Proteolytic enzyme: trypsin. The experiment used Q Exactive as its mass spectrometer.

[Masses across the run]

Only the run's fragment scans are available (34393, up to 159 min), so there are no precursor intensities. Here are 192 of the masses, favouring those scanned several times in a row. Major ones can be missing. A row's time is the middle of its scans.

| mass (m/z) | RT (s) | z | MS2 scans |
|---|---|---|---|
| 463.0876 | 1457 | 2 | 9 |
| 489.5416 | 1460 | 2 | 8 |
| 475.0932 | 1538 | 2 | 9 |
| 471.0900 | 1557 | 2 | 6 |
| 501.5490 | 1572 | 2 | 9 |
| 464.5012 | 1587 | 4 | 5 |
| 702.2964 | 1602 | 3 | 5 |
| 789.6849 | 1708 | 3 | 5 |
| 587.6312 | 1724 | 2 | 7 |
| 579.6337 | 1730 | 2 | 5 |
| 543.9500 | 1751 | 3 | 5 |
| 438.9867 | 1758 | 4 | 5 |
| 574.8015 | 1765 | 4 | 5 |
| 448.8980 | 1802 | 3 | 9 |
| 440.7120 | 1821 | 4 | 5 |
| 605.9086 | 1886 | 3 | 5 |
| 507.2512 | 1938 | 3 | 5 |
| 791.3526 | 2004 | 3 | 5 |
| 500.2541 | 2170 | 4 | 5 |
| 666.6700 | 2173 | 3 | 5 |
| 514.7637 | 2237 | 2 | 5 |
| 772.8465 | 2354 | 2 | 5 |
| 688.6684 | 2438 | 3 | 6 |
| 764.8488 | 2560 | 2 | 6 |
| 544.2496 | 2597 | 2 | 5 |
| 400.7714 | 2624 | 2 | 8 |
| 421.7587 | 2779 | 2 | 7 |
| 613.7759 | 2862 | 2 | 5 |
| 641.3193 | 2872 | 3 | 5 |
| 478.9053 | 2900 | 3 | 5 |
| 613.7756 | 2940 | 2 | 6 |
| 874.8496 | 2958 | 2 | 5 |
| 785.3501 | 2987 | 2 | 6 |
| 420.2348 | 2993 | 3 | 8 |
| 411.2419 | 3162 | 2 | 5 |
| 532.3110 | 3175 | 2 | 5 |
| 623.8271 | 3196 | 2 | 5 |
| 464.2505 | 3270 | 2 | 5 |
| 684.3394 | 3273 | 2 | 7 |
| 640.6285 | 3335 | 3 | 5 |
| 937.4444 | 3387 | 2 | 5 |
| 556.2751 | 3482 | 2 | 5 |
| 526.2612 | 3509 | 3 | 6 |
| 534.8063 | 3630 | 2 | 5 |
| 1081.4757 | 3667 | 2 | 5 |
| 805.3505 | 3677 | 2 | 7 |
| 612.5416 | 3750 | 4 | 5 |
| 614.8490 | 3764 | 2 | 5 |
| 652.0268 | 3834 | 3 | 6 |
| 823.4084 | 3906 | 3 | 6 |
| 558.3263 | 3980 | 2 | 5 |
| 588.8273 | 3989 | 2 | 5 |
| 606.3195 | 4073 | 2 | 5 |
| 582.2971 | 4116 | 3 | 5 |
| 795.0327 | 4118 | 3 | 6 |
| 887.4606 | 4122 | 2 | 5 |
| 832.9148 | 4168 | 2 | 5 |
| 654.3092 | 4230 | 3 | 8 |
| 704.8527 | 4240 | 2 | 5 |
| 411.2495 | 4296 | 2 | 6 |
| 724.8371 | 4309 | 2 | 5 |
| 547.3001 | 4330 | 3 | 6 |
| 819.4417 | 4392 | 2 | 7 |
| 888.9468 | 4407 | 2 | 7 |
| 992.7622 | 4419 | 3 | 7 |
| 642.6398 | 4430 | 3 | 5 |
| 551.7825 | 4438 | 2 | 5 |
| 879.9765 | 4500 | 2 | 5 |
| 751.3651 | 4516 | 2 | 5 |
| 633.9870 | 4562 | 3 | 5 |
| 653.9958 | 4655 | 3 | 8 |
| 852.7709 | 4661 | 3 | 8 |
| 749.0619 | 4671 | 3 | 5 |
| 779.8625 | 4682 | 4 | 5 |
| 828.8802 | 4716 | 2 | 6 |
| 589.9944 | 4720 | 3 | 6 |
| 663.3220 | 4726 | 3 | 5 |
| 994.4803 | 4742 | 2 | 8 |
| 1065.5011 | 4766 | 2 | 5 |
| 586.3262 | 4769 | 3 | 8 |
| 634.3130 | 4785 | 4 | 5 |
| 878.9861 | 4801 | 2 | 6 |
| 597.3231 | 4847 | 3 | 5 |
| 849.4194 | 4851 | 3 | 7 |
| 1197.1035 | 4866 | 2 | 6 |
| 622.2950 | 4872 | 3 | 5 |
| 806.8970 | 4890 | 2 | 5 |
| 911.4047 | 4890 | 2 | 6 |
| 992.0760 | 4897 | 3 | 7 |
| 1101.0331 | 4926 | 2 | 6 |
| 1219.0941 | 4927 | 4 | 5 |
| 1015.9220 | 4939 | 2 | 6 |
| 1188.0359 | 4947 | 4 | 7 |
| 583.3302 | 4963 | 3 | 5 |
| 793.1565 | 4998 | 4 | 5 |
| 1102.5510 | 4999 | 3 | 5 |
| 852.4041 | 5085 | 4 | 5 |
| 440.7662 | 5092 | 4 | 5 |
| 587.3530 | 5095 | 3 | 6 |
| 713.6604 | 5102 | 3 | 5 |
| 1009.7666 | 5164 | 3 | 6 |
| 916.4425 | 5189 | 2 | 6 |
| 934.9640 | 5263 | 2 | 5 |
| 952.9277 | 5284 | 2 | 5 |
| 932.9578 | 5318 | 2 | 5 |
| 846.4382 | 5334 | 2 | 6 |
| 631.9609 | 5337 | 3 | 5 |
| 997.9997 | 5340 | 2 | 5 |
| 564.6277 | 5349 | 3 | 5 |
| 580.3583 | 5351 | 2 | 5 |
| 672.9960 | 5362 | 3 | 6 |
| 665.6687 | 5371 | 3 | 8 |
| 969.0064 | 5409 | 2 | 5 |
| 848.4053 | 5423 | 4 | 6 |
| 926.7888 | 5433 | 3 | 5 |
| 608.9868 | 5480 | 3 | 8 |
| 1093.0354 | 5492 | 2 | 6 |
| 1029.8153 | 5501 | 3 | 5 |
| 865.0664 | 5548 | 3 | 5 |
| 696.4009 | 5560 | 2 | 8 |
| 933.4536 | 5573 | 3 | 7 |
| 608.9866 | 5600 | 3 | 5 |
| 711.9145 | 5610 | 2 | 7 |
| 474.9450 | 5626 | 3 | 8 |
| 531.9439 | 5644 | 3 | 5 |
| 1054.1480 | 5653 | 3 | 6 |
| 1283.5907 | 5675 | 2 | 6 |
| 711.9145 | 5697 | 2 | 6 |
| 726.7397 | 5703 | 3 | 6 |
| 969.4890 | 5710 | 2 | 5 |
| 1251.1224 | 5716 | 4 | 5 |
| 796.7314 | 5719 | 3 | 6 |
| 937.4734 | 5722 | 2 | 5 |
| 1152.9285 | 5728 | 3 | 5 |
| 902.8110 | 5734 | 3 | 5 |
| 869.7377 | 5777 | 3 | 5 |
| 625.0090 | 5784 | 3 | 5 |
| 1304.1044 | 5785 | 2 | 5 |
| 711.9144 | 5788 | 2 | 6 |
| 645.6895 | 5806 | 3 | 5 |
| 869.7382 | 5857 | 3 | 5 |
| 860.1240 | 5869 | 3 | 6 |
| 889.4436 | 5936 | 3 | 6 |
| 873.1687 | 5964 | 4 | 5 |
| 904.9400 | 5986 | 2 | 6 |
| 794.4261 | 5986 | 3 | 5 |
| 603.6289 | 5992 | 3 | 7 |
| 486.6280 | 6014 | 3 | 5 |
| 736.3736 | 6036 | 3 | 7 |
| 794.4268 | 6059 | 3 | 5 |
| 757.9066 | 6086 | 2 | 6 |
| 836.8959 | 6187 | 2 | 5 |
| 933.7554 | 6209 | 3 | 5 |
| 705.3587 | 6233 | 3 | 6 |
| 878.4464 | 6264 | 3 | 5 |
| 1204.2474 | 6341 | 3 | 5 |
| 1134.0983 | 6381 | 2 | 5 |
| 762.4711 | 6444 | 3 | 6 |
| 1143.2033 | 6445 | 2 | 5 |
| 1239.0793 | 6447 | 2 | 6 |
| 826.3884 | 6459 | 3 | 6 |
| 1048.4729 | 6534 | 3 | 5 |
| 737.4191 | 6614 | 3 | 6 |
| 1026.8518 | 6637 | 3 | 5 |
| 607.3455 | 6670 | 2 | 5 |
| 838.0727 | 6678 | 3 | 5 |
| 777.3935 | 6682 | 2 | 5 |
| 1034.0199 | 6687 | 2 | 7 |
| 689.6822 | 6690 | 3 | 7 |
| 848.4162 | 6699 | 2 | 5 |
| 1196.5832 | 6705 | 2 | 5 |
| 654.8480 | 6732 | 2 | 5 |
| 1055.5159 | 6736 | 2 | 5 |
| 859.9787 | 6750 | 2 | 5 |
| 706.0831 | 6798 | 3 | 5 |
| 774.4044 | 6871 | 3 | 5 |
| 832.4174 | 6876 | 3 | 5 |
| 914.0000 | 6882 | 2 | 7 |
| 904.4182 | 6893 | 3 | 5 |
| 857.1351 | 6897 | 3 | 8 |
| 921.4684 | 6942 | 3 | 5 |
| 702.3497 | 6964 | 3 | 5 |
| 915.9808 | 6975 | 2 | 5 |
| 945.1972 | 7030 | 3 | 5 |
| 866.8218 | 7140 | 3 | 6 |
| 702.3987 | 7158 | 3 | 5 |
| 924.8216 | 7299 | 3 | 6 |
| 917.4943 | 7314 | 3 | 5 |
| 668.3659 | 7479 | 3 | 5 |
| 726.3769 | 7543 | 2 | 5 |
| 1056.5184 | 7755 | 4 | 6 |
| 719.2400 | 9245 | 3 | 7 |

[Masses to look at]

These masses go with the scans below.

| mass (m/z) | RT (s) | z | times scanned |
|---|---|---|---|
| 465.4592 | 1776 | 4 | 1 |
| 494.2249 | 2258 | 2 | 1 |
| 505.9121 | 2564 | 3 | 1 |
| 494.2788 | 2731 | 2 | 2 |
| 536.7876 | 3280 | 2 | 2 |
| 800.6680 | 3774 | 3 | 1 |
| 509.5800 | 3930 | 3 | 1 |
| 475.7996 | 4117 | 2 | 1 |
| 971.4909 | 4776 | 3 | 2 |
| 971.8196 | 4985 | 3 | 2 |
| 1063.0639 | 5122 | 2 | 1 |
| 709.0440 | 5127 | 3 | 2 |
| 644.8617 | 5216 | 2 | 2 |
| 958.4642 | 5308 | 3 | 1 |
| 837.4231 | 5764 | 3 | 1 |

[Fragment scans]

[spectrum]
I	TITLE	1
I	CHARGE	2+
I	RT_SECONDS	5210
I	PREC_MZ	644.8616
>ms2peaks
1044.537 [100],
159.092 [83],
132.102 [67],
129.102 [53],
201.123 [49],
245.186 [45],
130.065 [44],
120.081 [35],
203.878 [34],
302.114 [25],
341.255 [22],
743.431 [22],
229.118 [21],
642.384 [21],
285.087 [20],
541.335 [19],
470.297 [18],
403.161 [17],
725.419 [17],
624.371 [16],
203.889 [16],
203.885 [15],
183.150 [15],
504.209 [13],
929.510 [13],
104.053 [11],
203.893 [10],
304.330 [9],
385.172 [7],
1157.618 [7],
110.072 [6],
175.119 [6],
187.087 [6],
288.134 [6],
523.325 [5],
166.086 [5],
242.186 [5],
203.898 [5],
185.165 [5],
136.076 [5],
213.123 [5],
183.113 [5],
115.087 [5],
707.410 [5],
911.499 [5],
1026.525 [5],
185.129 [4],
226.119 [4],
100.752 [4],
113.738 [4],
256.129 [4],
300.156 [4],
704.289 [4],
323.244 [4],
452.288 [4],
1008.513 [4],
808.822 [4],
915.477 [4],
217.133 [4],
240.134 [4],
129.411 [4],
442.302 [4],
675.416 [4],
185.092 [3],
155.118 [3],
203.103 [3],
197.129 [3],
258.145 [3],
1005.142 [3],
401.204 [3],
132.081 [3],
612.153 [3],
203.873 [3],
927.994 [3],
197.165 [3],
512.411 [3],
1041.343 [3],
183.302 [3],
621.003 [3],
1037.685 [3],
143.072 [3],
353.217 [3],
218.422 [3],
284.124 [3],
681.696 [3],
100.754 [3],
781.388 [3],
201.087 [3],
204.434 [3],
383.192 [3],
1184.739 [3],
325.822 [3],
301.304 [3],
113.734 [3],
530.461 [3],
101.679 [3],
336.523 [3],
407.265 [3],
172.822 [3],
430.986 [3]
Suggested sequence: KLVEATTWDLL
How sure: 99%
Fragment ions: 132.102 (y1+) | 245.186 (y2+) | 242.186 (b2+) | 341.255 (b3+) | 470.297 (b4+) | 541.335 (b5+) | 642.384 (b6+) | 743.431 (b7+) | 929.510 (b8+) | 1044.537 (b9+) | 1157.618 (b10+) | 323.244 (b3-H2O+) | 452.288 (b4-H2O+) | 523.325 (b5-H2O+) | 624.371 (b6-H2O+) | 725.419 (b7-H2O+) | 911.499 (b8-H2O+) | 1026.525 (b9-H2O+) | 442.302 (a4+) | 185.092 (internal TT-H2O) | 201.087 (internal EA) | 201.123 (internal VE-CO) | 203.103 (internal TT) | 229.118 (internal VE) | 288.134 (internal TW) | 300.156 (internal VEA) | 302.114 (internal WD) | 401.204 (internal VEAT) | 403.161 (internal TWD) | 504.209 (internal TTWD) | 159.092 (Imm-W)

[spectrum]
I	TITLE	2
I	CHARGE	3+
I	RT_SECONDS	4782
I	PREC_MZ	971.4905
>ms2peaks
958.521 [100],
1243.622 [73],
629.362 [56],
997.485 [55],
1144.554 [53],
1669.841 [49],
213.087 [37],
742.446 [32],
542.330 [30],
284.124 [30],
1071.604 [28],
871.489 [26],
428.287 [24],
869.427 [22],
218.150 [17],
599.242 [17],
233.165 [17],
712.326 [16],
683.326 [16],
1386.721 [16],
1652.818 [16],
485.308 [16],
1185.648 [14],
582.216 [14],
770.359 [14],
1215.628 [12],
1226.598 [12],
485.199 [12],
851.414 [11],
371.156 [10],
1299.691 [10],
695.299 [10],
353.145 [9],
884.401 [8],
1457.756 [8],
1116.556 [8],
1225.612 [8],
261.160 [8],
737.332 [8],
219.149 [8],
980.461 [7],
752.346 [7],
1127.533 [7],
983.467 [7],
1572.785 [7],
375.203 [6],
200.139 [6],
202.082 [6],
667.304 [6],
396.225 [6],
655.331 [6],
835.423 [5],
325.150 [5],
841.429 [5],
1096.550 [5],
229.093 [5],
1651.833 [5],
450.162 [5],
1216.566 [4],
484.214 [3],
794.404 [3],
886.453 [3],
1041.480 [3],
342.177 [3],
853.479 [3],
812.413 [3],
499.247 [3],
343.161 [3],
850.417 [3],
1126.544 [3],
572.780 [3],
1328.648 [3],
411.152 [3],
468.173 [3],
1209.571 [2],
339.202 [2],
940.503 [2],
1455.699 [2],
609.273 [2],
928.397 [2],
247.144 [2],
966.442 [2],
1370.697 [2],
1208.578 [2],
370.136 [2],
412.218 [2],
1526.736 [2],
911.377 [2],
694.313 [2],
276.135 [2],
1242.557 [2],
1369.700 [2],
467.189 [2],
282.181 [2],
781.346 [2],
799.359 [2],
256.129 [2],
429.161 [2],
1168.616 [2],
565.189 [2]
Suggested sequence: FLNNGHSVQFVPDASNNLSELSGGPLAK
How sure: 99%
Fragment ions: 218.150 (y2+) | 428.287 (y4+) | 485.308 (y5+) | 542.330 (y6+) | 629.362 (y7+) | 742.446 (y8+) | 871.489 (y9+) | 958.521 (y10+) | 1071.604 (y11+) | 1185.648 (y12+) | 1299.691 (y13+) | 1386.721 (y14+) | 1457.756 (y15+) | 1572.785 (y16+) | 1669.841 (y17+) | 835.423 (y17++) | 261.160 (b2+) | 375.203 (b3+) | 683.326 (b6+) | 770.359 (b7+) | 869.427 (b8+) | 997.485 (b9+) | 499.247 (b9++) | 1144.554 (b10+) | 572.780 (b10++) | 1243.622 (b11+) | 1455.699 (b13+) | 1526.736 (b14+) | 200.139 (y2-H2O+) | 853.479 (y9-H2O+) | 940.503 (y10-H2O+) | 1168.616 (y12-NH3+) | 1369.700 (y14-NH3+) | 1651.833 (y17-H2O+) | 1652.818 (y17-NH3+) | 752.346 (b7-H2O+) | 851.414 (b8-H2O+) | 980.461 (b9-NH3+) | 1126.544 (b10-H2O+) | 1127.533 (b10-NH3+) | 1225.612 (b11-H2O+) | 1226.598 (b11-NH3+) | 233.165 (a2+) | 655.331 (a6+) | 841.429 (a8+) | 1116.556 (a10+) | 1215.628 (a11+) | 202.082 (internal SN) | 213.087 (internal PD) | 219.149 (internal FV-CO) | 229.093 (internal NN) | 247.144 (internal FV) | 276.135 (internal QF) | 282.181 (internal PLA) | 284.124 (internal PDA) | 339.202 (internal GPLA) | 342.177 (internal LNN) | 371.156 (internal PDAS) | 485.199 (internal PDASN) | 599.242 (internal PDASNN) | 1370.697 (y14-NH3+ isotope)

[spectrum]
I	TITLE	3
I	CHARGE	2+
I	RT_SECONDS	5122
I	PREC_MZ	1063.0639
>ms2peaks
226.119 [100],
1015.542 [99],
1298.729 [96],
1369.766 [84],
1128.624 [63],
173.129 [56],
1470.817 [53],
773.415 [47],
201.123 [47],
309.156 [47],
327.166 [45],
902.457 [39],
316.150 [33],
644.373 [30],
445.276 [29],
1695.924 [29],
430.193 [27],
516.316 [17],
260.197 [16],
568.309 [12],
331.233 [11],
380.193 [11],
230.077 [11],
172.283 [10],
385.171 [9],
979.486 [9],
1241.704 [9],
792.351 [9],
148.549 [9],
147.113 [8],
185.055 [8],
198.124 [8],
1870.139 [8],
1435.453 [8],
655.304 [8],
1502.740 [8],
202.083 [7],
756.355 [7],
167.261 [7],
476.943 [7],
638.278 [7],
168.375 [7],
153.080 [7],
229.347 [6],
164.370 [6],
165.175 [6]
Suggested sequence: SLDNPQTAGLILEEQANALK
How sure: 99%
Fragment ions: 147.113 (y1+) | 260.197 (y2+) | 331.233 (y3+) | 445.276 (y4+) | 516.316 (y5+) | 644.373 (y6+) | 773.415 (y7+) | 902.457 (y8+) | 1015.542 (y9+) | 1128.624 (y10+) | 1241.704 (y11+) | 1298.729 (y12+) | 1369.766 (y13+) | 1470.817 (y14+) | 1695.924 (y16+) | 201.123 (b2+) | 316.150 (b3+) | 430.193 (b4+) | 655.304 (b6+) | 756.355 (b7+) | 638.278 (b6-NH3+) | 979.486 (b10-H2O+) | 173.129 (a2+) | 198.124 (internal PQ-CO) | 202.083 (internal DN-CO) | 226.119 (internal PQ) | 230.077 (internal DN) | 309.156 (internal PQT-H2O) | 327.166 (internal PQT) | 568.309 (internal PQTAGL)

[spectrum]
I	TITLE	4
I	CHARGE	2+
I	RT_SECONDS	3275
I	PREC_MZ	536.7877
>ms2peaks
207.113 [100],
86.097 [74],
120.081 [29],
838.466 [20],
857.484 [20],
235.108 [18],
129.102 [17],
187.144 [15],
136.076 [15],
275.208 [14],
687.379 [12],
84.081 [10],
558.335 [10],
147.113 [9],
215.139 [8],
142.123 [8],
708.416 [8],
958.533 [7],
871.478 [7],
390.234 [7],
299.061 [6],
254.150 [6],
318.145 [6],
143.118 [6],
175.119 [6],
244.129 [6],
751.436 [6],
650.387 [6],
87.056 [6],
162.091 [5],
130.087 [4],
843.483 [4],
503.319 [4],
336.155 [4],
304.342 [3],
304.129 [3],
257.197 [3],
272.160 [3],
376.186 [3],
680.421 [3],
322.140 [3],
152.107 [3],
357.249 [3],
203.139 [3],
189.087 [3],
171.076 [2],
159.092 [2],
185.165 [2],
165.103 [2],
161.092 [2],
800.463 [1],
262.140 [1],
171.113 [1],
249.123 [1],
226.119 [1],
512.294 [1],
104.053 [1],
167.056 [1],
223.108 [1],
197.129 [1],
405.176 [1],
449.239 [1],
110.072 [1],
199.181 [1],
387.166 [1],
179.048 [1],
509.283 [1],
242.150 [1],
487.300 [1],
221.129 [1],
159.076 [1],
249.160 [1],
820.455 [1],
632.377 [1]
Suggested sequence: SFSTFLDKK
How sure: 99%
Fragment ions: 147.113 (y1+) | 275.208 (y2+) | 390.234 (y3+) | 503.319 (y4+) | 650.387 (y5+) | 751.436 (y6+) | 838.466 (y7+) | 235.108 (b2+) | 322.140 (b3+) | 129.102 (y1-H2O+) | 130.087 (y1-NH3+) | 257.197 (y2-H2O+) | 632.377 (y5-H2O+) | 820.455 (y7-H2O+) | 304.129 (b3-H2O+) | 405.176 (b4-H2O+) | 207.113 (a2+) | 161.092 (internal ST-CO) | 171.076 (internal ST-H2O) | 189.087 (internal ST) | 221.129 (internal TF-CO) | 244.129 (internal DK) | 249.123 (internal TF) | 318.145 (internal FST-H2O) | 336.155 (internal FST) | 376.186 (internal FLD) | 449.239 (internal STFL) | 84.081 (Imm-K-NH3) | 86.097 (Imm-L/I) | 120.081 (Imm-F)

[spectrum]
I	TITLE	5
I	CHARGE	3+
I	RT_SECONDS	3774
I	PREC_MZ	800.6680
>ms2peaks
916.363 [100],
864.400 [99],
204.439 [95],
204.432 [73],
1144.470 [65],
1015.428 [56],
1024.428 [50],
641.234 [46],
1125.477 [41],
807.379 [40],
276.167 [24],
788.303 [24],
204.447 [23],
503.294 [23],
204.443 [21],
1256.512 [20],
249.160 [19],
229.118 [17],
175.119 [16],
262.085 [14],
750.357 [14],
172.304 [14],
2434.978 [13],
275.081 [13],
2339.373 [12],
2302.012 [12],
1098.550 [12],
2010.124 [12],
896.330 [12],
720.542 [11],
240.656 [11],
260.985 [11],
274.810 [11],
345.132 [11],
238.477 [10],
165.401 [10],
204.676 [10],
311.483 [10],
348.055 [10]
Suggested sequence: [Acetyl]-ATC[Carbamidomethyl]HEFQVEMTC[Carbamidomethyl]GGC[Carbamidomethyl]SGAVTR
How sure: 99%
Fragment ions: 175.119 (y1+) | 276.167 (y2+) | 503.294 (y5+) | 750.357 (y7+) | 807.379 (y8+) | 864.400 (y9+) | 1024.428 (y10+) | 1125.477 (y11+) | 1256.512 (y12+) | 641.234 (b5+) | 788.303 (b6+) | 916.363 (b7+) | 1015.428 (b8+) | 1144.470 (b9+) | 229.118 (internal VE) | 262.085 (internal TC[Carbamidomethyl]) | 275.081 (internal C[Carbamidomethyl]GG)

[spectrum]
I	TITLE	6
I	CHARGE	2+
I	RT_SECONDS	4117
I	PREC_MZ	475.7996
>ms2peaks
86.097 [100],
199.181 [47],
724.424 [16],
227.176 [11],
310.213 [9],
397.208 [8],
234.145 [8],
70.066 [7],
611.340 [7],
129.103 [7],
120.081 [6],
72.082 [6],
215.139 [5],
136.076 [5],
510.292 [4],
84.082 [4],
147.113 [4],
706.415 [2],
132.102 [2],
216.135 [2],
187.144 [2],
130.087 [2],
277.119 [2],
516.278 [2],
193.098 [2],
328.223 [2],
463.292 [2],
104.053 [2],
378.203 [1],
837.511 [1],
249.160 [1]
Suggested sequence: LILTLYSK
How sure: 99%
Fragment ions: 147.113 (y1+) | 234.145 (y2+) | 397.208 (y3+) | 510.292 (y4+) | 611.340 (y5+) | 724.424 (y6+) | 837.511 (y7+) | 227.176 (b2+) | 129.103 (y1-H2O+) | 130.087 (y1-NH3+) | 216.135 (y2-H2O+) | 706.415 (y6-H2O+) | 199.181 (a2+) | 187.144 (internal LT-CO) | 215.139 (internal LT) | 310.213 (internal ILT-H2O) | 328.223 (internal ILT) | 378.203 (internal TLY) | 84.082 (Imm-K-NH3) | 86.097 (Imm-L/I) | 136.076 (Imm-Y)

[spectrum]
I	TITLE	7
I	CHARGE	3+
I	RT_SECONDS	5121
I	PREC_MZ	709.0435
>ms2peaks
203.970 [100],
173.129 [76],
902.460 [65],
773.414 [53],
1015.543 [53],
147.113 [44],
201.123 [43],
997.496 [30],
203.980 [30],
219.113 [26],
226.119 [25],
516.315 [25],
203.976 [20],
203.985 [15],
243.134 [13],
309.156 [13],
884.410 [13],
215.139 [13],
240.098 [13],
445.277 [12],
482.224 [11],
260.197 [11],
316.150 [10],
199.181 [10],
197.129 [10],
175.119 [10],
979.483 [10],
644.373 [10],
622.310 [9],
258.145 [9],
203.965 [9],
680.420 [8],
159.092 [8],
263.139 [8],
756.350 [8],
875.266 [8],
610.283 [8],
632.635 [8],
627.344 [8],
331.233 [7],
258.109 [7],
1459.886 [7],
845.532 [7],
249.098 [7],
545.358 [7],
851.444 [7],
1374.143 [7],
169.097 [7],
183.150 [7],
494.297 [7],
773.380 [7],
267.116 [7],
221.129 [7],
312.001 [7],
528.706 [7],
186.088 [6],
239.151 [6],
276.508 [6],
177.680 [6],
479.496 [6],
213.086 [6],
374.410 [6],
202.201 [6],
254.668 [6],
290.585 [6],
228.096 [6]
Same neutral mass as scan 3, at another charge and at about the same time. Recurring here: that scan's y2+, y3+, y4+, y5+, y6+, y7+, y8+ and y9+.
Suggested sequence: SLDNPQTAGLILEEQANALK
How sure: 99%
Fragment ions: 147.113 (y1+) | 260.197 (y2+) | 331.233 (y3+) | 445.277 (y4+) | 516.315 (y5+) | 644.373 (y6+) | 773.414 (y7+) | 902.460 (y8+) | 1015.543 (y9+) | 201.123 (b2+) | 316.150 (b3+) | 756.350 (b7+) | 884.410 (b9+) | 997.496 (b10+) | 627.344 (y6-NH3+) | 979.483 (b10-H2O+) | 173.129 (a2+) | 186.088 (internal AN) | 215.139 (internal LE-CO) | 226.119 (internal PQ) | 240.098 (internal EQ-H2O) | 243.134 (internal LE) | 258.109 (internal EQ)

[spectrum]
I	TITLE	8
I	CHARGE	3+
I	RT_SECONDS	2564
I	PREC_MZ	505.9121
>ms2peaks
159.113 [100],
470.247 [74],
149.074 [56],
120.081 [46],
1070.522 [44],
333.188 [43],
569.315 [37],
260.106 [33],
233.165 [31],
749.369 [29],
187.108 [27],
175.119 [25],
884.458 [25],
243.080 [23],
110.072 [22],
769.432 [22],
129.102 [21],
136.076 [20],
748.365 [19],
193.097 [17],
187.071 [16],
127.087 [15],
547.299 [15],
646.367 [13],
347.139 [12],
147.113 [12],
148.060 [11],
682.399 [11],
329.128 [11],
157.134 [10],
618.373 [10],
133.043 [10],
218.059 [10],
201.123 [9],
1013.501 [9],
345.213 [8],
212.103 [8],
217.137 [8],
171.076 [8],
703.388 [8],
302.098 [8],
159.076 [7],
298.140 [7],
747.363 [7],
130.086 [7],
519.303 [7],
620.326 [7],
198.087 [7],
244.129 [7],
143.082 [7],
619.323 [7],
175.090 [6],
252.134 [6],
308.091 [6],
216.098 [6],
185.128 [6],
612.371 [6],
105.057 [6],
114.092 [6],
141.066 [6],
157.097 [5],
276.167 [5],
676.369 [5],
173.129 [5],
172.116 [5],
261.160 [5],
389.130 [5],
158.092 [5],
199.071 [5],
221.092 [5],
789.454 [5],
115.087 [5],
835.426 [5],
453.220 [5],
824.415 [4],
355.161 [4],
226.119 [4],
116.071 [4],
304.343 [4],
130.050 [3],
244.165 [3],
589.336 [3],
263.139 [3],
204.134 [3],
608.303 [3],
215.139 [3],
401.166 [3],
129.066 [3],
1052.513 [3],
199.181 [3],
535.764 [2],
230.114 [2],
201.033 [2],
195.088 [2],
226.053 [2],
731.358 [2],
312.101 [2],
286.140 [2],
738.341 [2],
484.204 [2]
Suggested sequence: MQSVGEDSLVHGTR
How sure: 99%
Fragment ions: 175.119 (y1+) | 276.167 (y2+) | 333.188 (y3+) | 470.247 (y4+) | 569.315 (y5+) | 682.399 (y6+) | 769.432 (y7+) | 884.458 (y8+) | 1013.501 (y9+) | 1070.522 (y10+) | 535.764 (y10++) | 260.106 (b2+) | 347.139 (b3+) | 158.092 (y1-NH3+) | 453.220 (y4-NH3+) | 1052.513 (y10-H2O+) | 243.080 (b2-NH3+) | 329.128 (b3-H2O+) | 226.119 (internal SVG-H2O) | 244.129 (internal SVG) | 286.140 (internal VGE) | 302.098 (internal GED) | 389.130 (internal GEDS) | 401.166 (internal VGED) | 110.072 (Imm-H)

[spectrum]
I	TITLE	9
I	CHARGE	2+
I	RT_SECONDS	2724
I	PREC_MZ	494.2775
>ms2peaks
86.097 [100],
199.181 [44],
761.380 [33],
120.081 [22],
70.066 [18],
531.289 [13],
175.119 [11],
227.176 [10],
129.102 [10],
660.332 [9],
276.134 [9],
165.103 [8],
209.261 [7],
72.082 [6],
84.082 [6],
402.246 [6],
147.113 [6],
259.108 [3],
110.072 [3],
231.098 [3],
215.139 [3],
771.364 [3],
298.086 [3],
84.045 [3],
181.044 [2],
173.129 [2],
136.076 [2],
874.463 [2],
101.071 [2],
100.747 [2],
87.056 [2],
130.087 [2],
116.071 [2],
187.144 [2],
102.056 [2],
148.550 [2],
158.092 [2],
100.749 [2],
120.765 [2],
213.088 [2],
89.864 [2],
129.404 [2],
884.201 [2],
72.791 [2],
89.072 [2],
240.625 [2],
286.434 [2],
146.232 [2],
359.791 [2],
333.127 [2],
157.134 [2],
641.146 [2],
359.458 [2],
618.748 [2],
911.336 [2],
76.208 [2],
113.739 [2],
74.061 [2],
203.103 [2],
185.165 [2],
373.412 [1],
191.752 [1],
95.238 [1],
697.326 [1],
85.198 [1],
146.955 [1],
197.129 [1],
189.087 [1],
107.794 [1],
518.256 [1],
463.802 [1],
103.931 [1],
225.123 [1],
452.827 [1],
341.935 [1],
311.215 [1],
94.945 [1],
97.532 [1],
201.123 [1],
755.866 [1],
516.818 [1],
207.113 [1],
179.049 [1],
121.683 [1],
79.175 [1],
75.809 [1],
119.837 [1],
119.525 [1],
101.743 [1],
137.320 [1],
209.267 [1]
Suggested sequence: LLTEEINR
How sure: 99%
Fragment ions: 175.119 (y1+) | 402.246 (y3+) | 531.289 (y4+) | 660.332 (y5+) | 761.380 (y6+) | 874.463 (y7+) | 227.176 (b2+) | 158.092 (y1-NH3+) | 199.181 (a2+) | 187.144 (internal LT-CO) | 197.129 (internal LT-H2O) | 203.103 (internal TE-CO) | 213.088 (internal TE-H2O) | 215.139 (internal LT) | 231.098 (internal TE) | 74.061 (Imm-T) | 84.045 (Imm-E-H2O) | 86.097 (Imm-L/I) | 87.056 (Imm-N) | 102.056 (Imm-E)

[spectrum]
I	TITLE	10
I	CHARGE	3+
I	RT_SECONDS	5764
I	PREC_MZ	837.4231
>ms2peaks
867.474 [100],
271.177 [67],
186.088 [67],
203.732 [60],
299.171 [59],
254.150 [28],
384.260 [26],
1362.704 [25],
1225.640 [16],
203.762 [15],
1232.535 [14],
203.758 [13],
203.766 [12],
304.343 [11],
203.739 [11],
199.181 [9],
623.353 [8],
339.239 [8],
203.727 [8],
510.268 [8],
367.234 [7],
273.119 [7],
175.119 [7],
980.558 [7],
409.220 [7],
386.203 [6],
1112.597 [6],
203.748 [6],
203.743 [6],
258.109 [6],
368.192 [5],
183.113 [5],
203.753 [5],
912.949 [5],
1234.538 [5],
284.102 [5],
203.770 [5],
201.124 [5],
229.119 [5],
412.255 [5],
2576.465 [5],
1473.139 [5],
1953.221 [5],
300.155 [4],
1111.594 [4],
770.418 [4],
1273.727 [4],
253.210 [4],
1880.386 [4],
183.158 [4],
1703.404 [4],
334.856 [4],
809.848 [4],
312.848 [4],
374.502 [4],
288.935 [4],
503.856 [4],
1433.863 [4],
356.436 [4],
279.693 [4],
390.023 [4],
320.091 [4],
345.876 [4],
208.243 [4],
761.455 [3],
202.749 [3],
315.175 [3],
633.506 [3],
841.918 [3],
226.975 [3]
Suggested sequence: GGALLSSTSGPGYHNMIPFLTSFR
How sure: 99%
Fragment ions: 175.119 (y1+) | 409.220 (y3+) | 510.268 (y4+) | 623.353 (y5+) | 770.418 (y6+) | 867.474 (y7+) | 980.558 (y8+) | 1111.594 (y9+) | 1225.640 (y10+) | 1362.704 (y11+) | 186.088 (b3+) | 299.171 (b4+) | 412.255 (b5+) | 271.177 (a4+) | 384.260 (a5+)

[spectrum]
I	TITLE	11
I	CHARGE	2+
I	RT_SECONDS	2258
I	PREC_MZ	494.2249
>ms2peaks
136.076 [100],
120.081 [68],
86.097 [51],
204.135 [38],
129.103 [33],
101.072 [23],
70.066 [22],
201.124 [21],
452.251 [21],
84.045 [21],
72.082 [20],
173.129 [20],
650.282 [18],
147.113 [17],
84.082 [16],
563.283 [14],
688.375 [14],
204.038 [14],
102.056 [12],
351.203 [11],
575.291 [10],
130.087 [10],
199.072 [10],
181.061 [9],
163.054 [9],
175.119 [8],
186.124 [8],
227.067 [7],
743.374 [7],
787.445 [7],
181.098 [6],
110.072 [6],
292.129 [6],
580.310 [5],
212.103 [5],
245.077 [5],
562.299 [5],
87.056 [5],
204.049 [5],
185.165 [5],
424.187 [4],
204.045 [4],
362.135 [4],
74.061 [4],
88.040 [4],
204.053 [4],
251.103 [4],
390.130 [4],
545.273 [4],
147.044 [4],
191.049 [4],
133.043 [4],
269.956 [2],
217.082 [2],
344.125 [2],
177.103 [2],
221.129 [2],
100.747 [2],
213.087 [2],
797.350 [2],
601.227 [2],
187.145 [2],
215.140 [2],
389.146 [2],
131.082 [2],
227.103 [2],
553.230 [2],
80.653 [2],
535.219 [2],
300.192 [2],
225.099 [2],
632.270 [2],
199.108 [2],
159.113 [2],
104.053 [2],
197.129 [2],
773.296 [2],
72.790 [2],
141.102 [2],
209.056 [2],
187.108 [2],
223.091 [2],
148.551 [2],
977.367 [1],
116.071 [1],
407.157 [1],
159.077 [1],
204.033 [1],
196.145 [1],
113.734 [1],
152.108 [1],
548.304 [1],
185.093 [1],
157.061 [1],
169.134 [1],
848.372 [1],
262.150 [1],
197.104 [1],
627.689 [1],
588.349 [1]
Suggested sequence: EDYQTFGK
How sure: 99%
Fragment ions: 147.113 (y1+) | 204.135 (y2+) | 351.203 (y3+) | 452.251 (y4+) | 580.310 (y5+) | 743.374 (y6+) | 245.077 (b2+) | 129.103 (y1-H2O+) | 130.087 (y1-NH3+) | 186.124 (y2-H2O+) | 187.108 (y2-NH3+) | 562.299 (y5-H2O+) | 563.283 (y5-NH3+) | 227.067 (b2-H2O+) | 390.130 (b3-H2O+) | 102.056 (a1+) | 217.082 (a2+) | 292.129 (internal YQ) | 407.157 (internal DYQ) | 74.061 (Imm-T) | 84.045 (Imm-E-H2O) | 84.082 (Imm-K-NH3) | 88.040 (Imm-D) | 101.072 (Imm-Q) | 120.081 (Imm-F) | 136.076 (Imm-Y)

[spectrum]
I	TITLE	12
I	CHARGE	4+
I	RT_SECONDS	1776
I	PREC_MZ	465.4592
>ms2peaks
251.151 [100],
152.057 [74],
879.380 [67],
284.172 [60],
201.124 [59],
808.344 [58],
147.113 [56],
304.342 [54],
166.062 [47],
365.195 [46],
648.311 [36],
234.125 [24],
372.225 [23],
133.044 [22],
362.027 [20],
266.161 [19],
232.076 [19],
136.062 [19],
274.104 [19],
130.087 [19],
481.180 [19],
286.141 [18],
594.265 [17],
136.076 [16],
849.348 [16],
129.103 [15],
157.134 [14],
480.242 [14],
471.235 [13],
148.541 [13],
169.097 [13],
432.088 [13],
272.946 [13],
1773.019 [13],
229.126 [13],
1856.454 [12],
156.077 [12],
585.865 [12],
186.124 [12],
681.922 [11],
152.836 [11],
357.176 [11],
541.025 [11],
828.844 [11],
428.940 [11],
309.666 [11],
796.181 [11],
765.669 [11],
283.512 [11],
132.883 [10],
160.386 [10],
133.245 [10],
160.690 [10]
Suggested sequence: IHNNDTGDIAC[Carbamidomethyl]NSYHK
How sure: 99%
Fragment ions: 147.113 (y1+) | 284.172 (y2+) | 648.311 (y5+) | 808.344 (y6+) | 879.380 (y7+) | 251.151 (b2+) | 365.195 (b3+) | 594.265 (b5+) | 129.103 (y1-H2O+) | 130.087 (y1-NH3+) | 266.161 (y2-H2O+) | 849.348 (b8-H2O+) | 274.104 (internal DTG) | 286.141 (internal GDI) | 357.176 (internal GDIA) | 481.180 (internal HNND) | 133.044 (Imm-C(cam)) | 136.076 (Imm-Y)

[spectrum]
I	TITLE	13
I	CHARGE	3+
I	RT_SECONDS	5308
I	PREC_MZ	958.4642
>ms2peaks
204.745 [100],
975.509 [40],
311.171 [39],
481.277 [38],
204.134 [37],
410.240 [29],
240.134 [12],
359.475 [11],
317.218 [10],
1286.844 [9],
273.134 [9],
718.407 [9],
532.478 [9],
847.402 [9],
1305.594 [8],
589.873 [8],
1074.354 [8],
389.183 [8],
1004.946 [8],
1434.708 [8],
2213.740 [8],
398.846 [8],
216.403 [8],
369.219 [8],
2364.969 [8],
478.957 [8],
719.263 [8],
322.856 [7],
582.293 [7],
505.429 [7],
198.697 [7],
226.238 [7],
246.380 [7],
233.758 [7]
Suggested sequence: no peptide assigned

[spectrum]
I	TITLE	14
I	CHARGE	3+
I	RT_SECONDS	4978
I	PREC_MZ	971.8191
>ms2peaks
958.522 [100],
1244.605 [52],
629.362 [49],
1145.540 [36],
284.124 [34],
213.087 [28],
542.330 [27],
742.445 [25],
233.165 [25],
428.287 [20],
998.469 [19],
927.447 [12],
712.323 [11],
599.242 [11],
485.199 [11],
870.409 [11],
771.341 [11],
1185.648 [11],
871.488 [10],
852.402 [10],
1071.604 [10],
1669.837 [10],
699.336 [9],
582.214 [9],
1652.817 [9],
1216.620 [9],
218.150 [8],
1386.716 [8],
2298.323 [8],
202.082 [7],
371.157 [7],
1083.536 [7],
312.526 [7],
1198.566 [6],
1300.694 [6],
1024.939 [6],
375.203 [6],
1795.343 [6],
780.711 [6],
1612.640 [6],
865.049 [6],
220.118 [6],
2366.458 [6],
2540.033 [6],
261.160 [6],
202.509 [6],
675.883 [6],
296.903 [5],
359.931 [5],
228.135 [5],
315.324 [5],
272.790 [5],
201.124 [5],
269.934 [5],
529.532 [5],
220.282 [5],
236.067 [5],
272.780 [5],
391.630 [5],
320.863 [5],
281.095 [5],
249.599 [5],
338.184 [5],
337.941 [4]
Against scan 2, the neutral mass is about 0.99 Da heavier. Shared peaks include scan 2's y7+, y8+, y9+, y10+, y11+, y12+, y14+ and y17+. Moved by the same mass: that scan's b7+ to 771.341, b8+ to 870.409, b9+ to 998.469, b10+ to 1145.540, b11+ to 1244.605.
Suggested sequence: FLNN[Deamidated]GHSVQFVPDASNNLSELSGGPLAK
How sure: 90%
Fragment ions: 218.150 (y2+) | 428.287 (y4+) | 542.330 (y6+) | 629.362 (y7+) | 742.445 (y8+) | 871.488 (y9+) | 958.522 (y10+) | 1071.604 (y11+) | 1185.648 (y12+) | 1386.716 (y14+) | 1669.837 (y17+) | 261.160 (b2+) | 375.203 (b3+) | 771.341 (b7+) | 870.409 (b8+) | 998.469 (b9+) | 1145.540 (b10+) | 1244.605 (b11+) | 201.124 (y2-NH3+) | 1652.817 (y17-NH3+) | 852.402 (b8-H2O+) | 233.165 (a2+) | 202.082 (internal SN) | 213.087 (internal PD) | 228.135 (internal LN) | 284.124 (internal PDA) | 371.157 (internal PDAS) | 485.199 (internal PDASN) | 599.242 (internal PDASNN)

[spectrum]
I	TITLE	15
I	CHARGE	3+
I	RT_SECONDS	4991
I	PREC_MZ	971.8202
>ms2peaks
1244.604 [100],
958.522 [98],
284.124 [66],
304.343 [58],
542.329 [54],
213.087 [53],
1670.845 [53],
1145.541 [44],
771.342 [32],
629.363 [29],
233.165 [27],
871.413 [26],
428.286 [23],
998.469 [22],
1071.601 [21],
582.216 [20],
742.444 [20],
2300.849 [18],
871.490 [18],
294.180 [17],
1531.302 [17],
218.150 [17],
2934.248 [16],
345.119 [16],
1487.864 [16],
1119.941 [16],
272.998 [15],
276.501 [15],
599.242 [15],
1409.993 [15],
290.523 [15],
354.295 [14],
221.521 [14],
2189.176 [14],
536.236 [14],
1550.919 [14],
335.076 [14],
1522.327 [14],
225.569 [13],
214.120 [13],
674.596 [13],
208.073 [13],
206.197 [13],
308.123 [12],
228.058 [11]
The same precursor as scan 14 and at about the same time. Recurring here: that scan's y2+, y4+, y6+, y7+, y8+, y9+, y10+ and y11+.
Suggested sequence: FLNN[Deamidated]GHSVQFVPDASNNLSELSGGPLAK
How sure: 75%
Runners-up: FLN[Deamidated]NGHSVQFVPDASNNLSELSGGPLAK - 10%
The fragments leave the site open.
Fragment ions (first sequence): 218.150 (y2+) | 428.286 (y4+) | 542.329 (y6+) | 629.363 (y7+) | 742.444 (y8+) | 871.490 (y9+) | 958.522 (y10+) | 1071.601 (y11+) | 771.342 (b7+) | 998.469 (b9+) | 1145.541 (b10+) | 1244.604 (b11+) | 233.165 (a2+) | 213.087 (internal PD) | 284.124 (internal PDA) | 599.242 (internal PDASNN)

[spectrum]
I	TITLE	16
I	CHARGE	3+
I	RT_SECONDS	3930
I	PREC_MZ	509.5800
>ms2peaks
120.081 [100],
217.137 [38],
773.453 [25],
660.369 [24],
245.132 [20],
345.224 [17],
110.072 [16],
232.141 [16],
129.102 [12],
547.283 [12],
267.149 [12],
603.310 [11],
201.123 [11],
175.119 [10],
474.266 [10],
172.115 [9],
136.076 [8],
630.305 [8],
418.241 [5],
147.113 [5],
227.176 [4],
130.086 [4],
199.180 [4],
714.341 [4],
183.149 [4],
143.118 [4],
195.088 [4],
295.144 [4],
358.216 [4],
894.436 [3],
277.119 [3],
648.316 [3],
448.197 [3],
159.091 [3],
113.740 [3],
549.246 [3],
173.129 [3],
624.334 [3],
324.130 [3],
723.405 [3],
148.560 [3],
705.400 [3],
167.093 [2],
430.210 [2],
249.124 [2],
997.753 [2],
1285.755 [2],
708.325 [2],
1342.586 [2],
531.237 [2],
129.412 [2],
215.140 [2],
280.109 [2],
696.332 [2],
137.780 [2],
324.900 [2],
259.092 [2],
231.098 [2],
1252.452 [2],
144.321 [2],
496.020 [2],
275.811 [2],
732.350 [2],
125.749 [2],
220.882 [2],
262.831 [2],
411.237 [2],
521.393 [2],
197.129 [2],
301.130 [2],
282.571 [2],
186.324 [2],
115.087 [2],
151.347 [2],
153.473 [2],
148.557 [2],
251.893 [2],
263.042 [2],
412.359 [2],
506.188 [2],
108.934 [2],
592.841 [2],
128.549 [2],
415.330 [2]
Suggested sequence: FYHTVFEEEIGR
How sure: 99%
Fragment ions: 175.119 (y1+) | 232.141 (y2+) | 345.224 (y3+) | 474.266 (y4+) | 603.310 (y5+) | 732.350 (y6+) | 448.197 (b3+) | 549.246 (b4+) | 648.316 (b5+) | 714.341 (y6-H2O+) | 531.237 (b4-H2O+) | 630.305 (b5-H2O+) | 173.129 (internal TV-CO) | 201.123 (internal TV) | 231.098 (internal EE-CO) | 249.124 (internal FE-CO) | 259.092 (internal EE) | 277.119 (internal FE) | 301.130 (internal YH) | 110.072 (Imm-H) | 120.081 (Imm-F) | 136.076 (Imm-Y)

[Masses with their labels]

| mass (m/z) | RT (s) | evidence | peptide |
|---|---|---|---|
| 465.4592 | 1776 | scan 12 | IHNNDTGDIAC[Carbamidomethyl]NSYHK |
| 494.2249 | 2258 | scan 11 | EDYQTFGK |
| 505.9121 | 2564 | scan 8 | MQSVGEDSLVHGTR |
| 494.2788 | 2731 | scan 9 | LLTEEINR |
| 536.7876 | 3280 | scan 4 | SFSTFLDKK |
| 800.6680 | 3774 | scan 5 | [Acetyl]-ATC[Carbamidomethyl]HEFQVEMTC[Carbamidomethyl]GGC[Carbamidomethyl]SGAVTR |
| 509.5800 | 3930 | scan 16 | FYHTVFEEEIGR |
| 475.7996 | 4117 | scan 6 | LILTLYSK |
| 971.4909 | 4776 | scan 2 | FLNNGHSVQFVPDASNNLSELSGGPLAK |
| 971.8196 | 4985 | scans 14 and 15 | FLNN[Deamidated]GHSVQFVPDASNNLSELSGGPLAK |
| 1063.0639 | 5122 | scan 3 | SLDNPQTAGLILEEQANALK |
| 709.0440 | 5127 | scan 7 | SLDNPQTAGLILEEQANALK |
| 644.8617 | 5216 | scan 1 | KLVEATTWDLL |
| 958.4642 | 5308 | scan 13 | no label |
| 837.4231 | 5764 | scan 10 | GGALLSSTSGPGYHNMIPFLTSFR |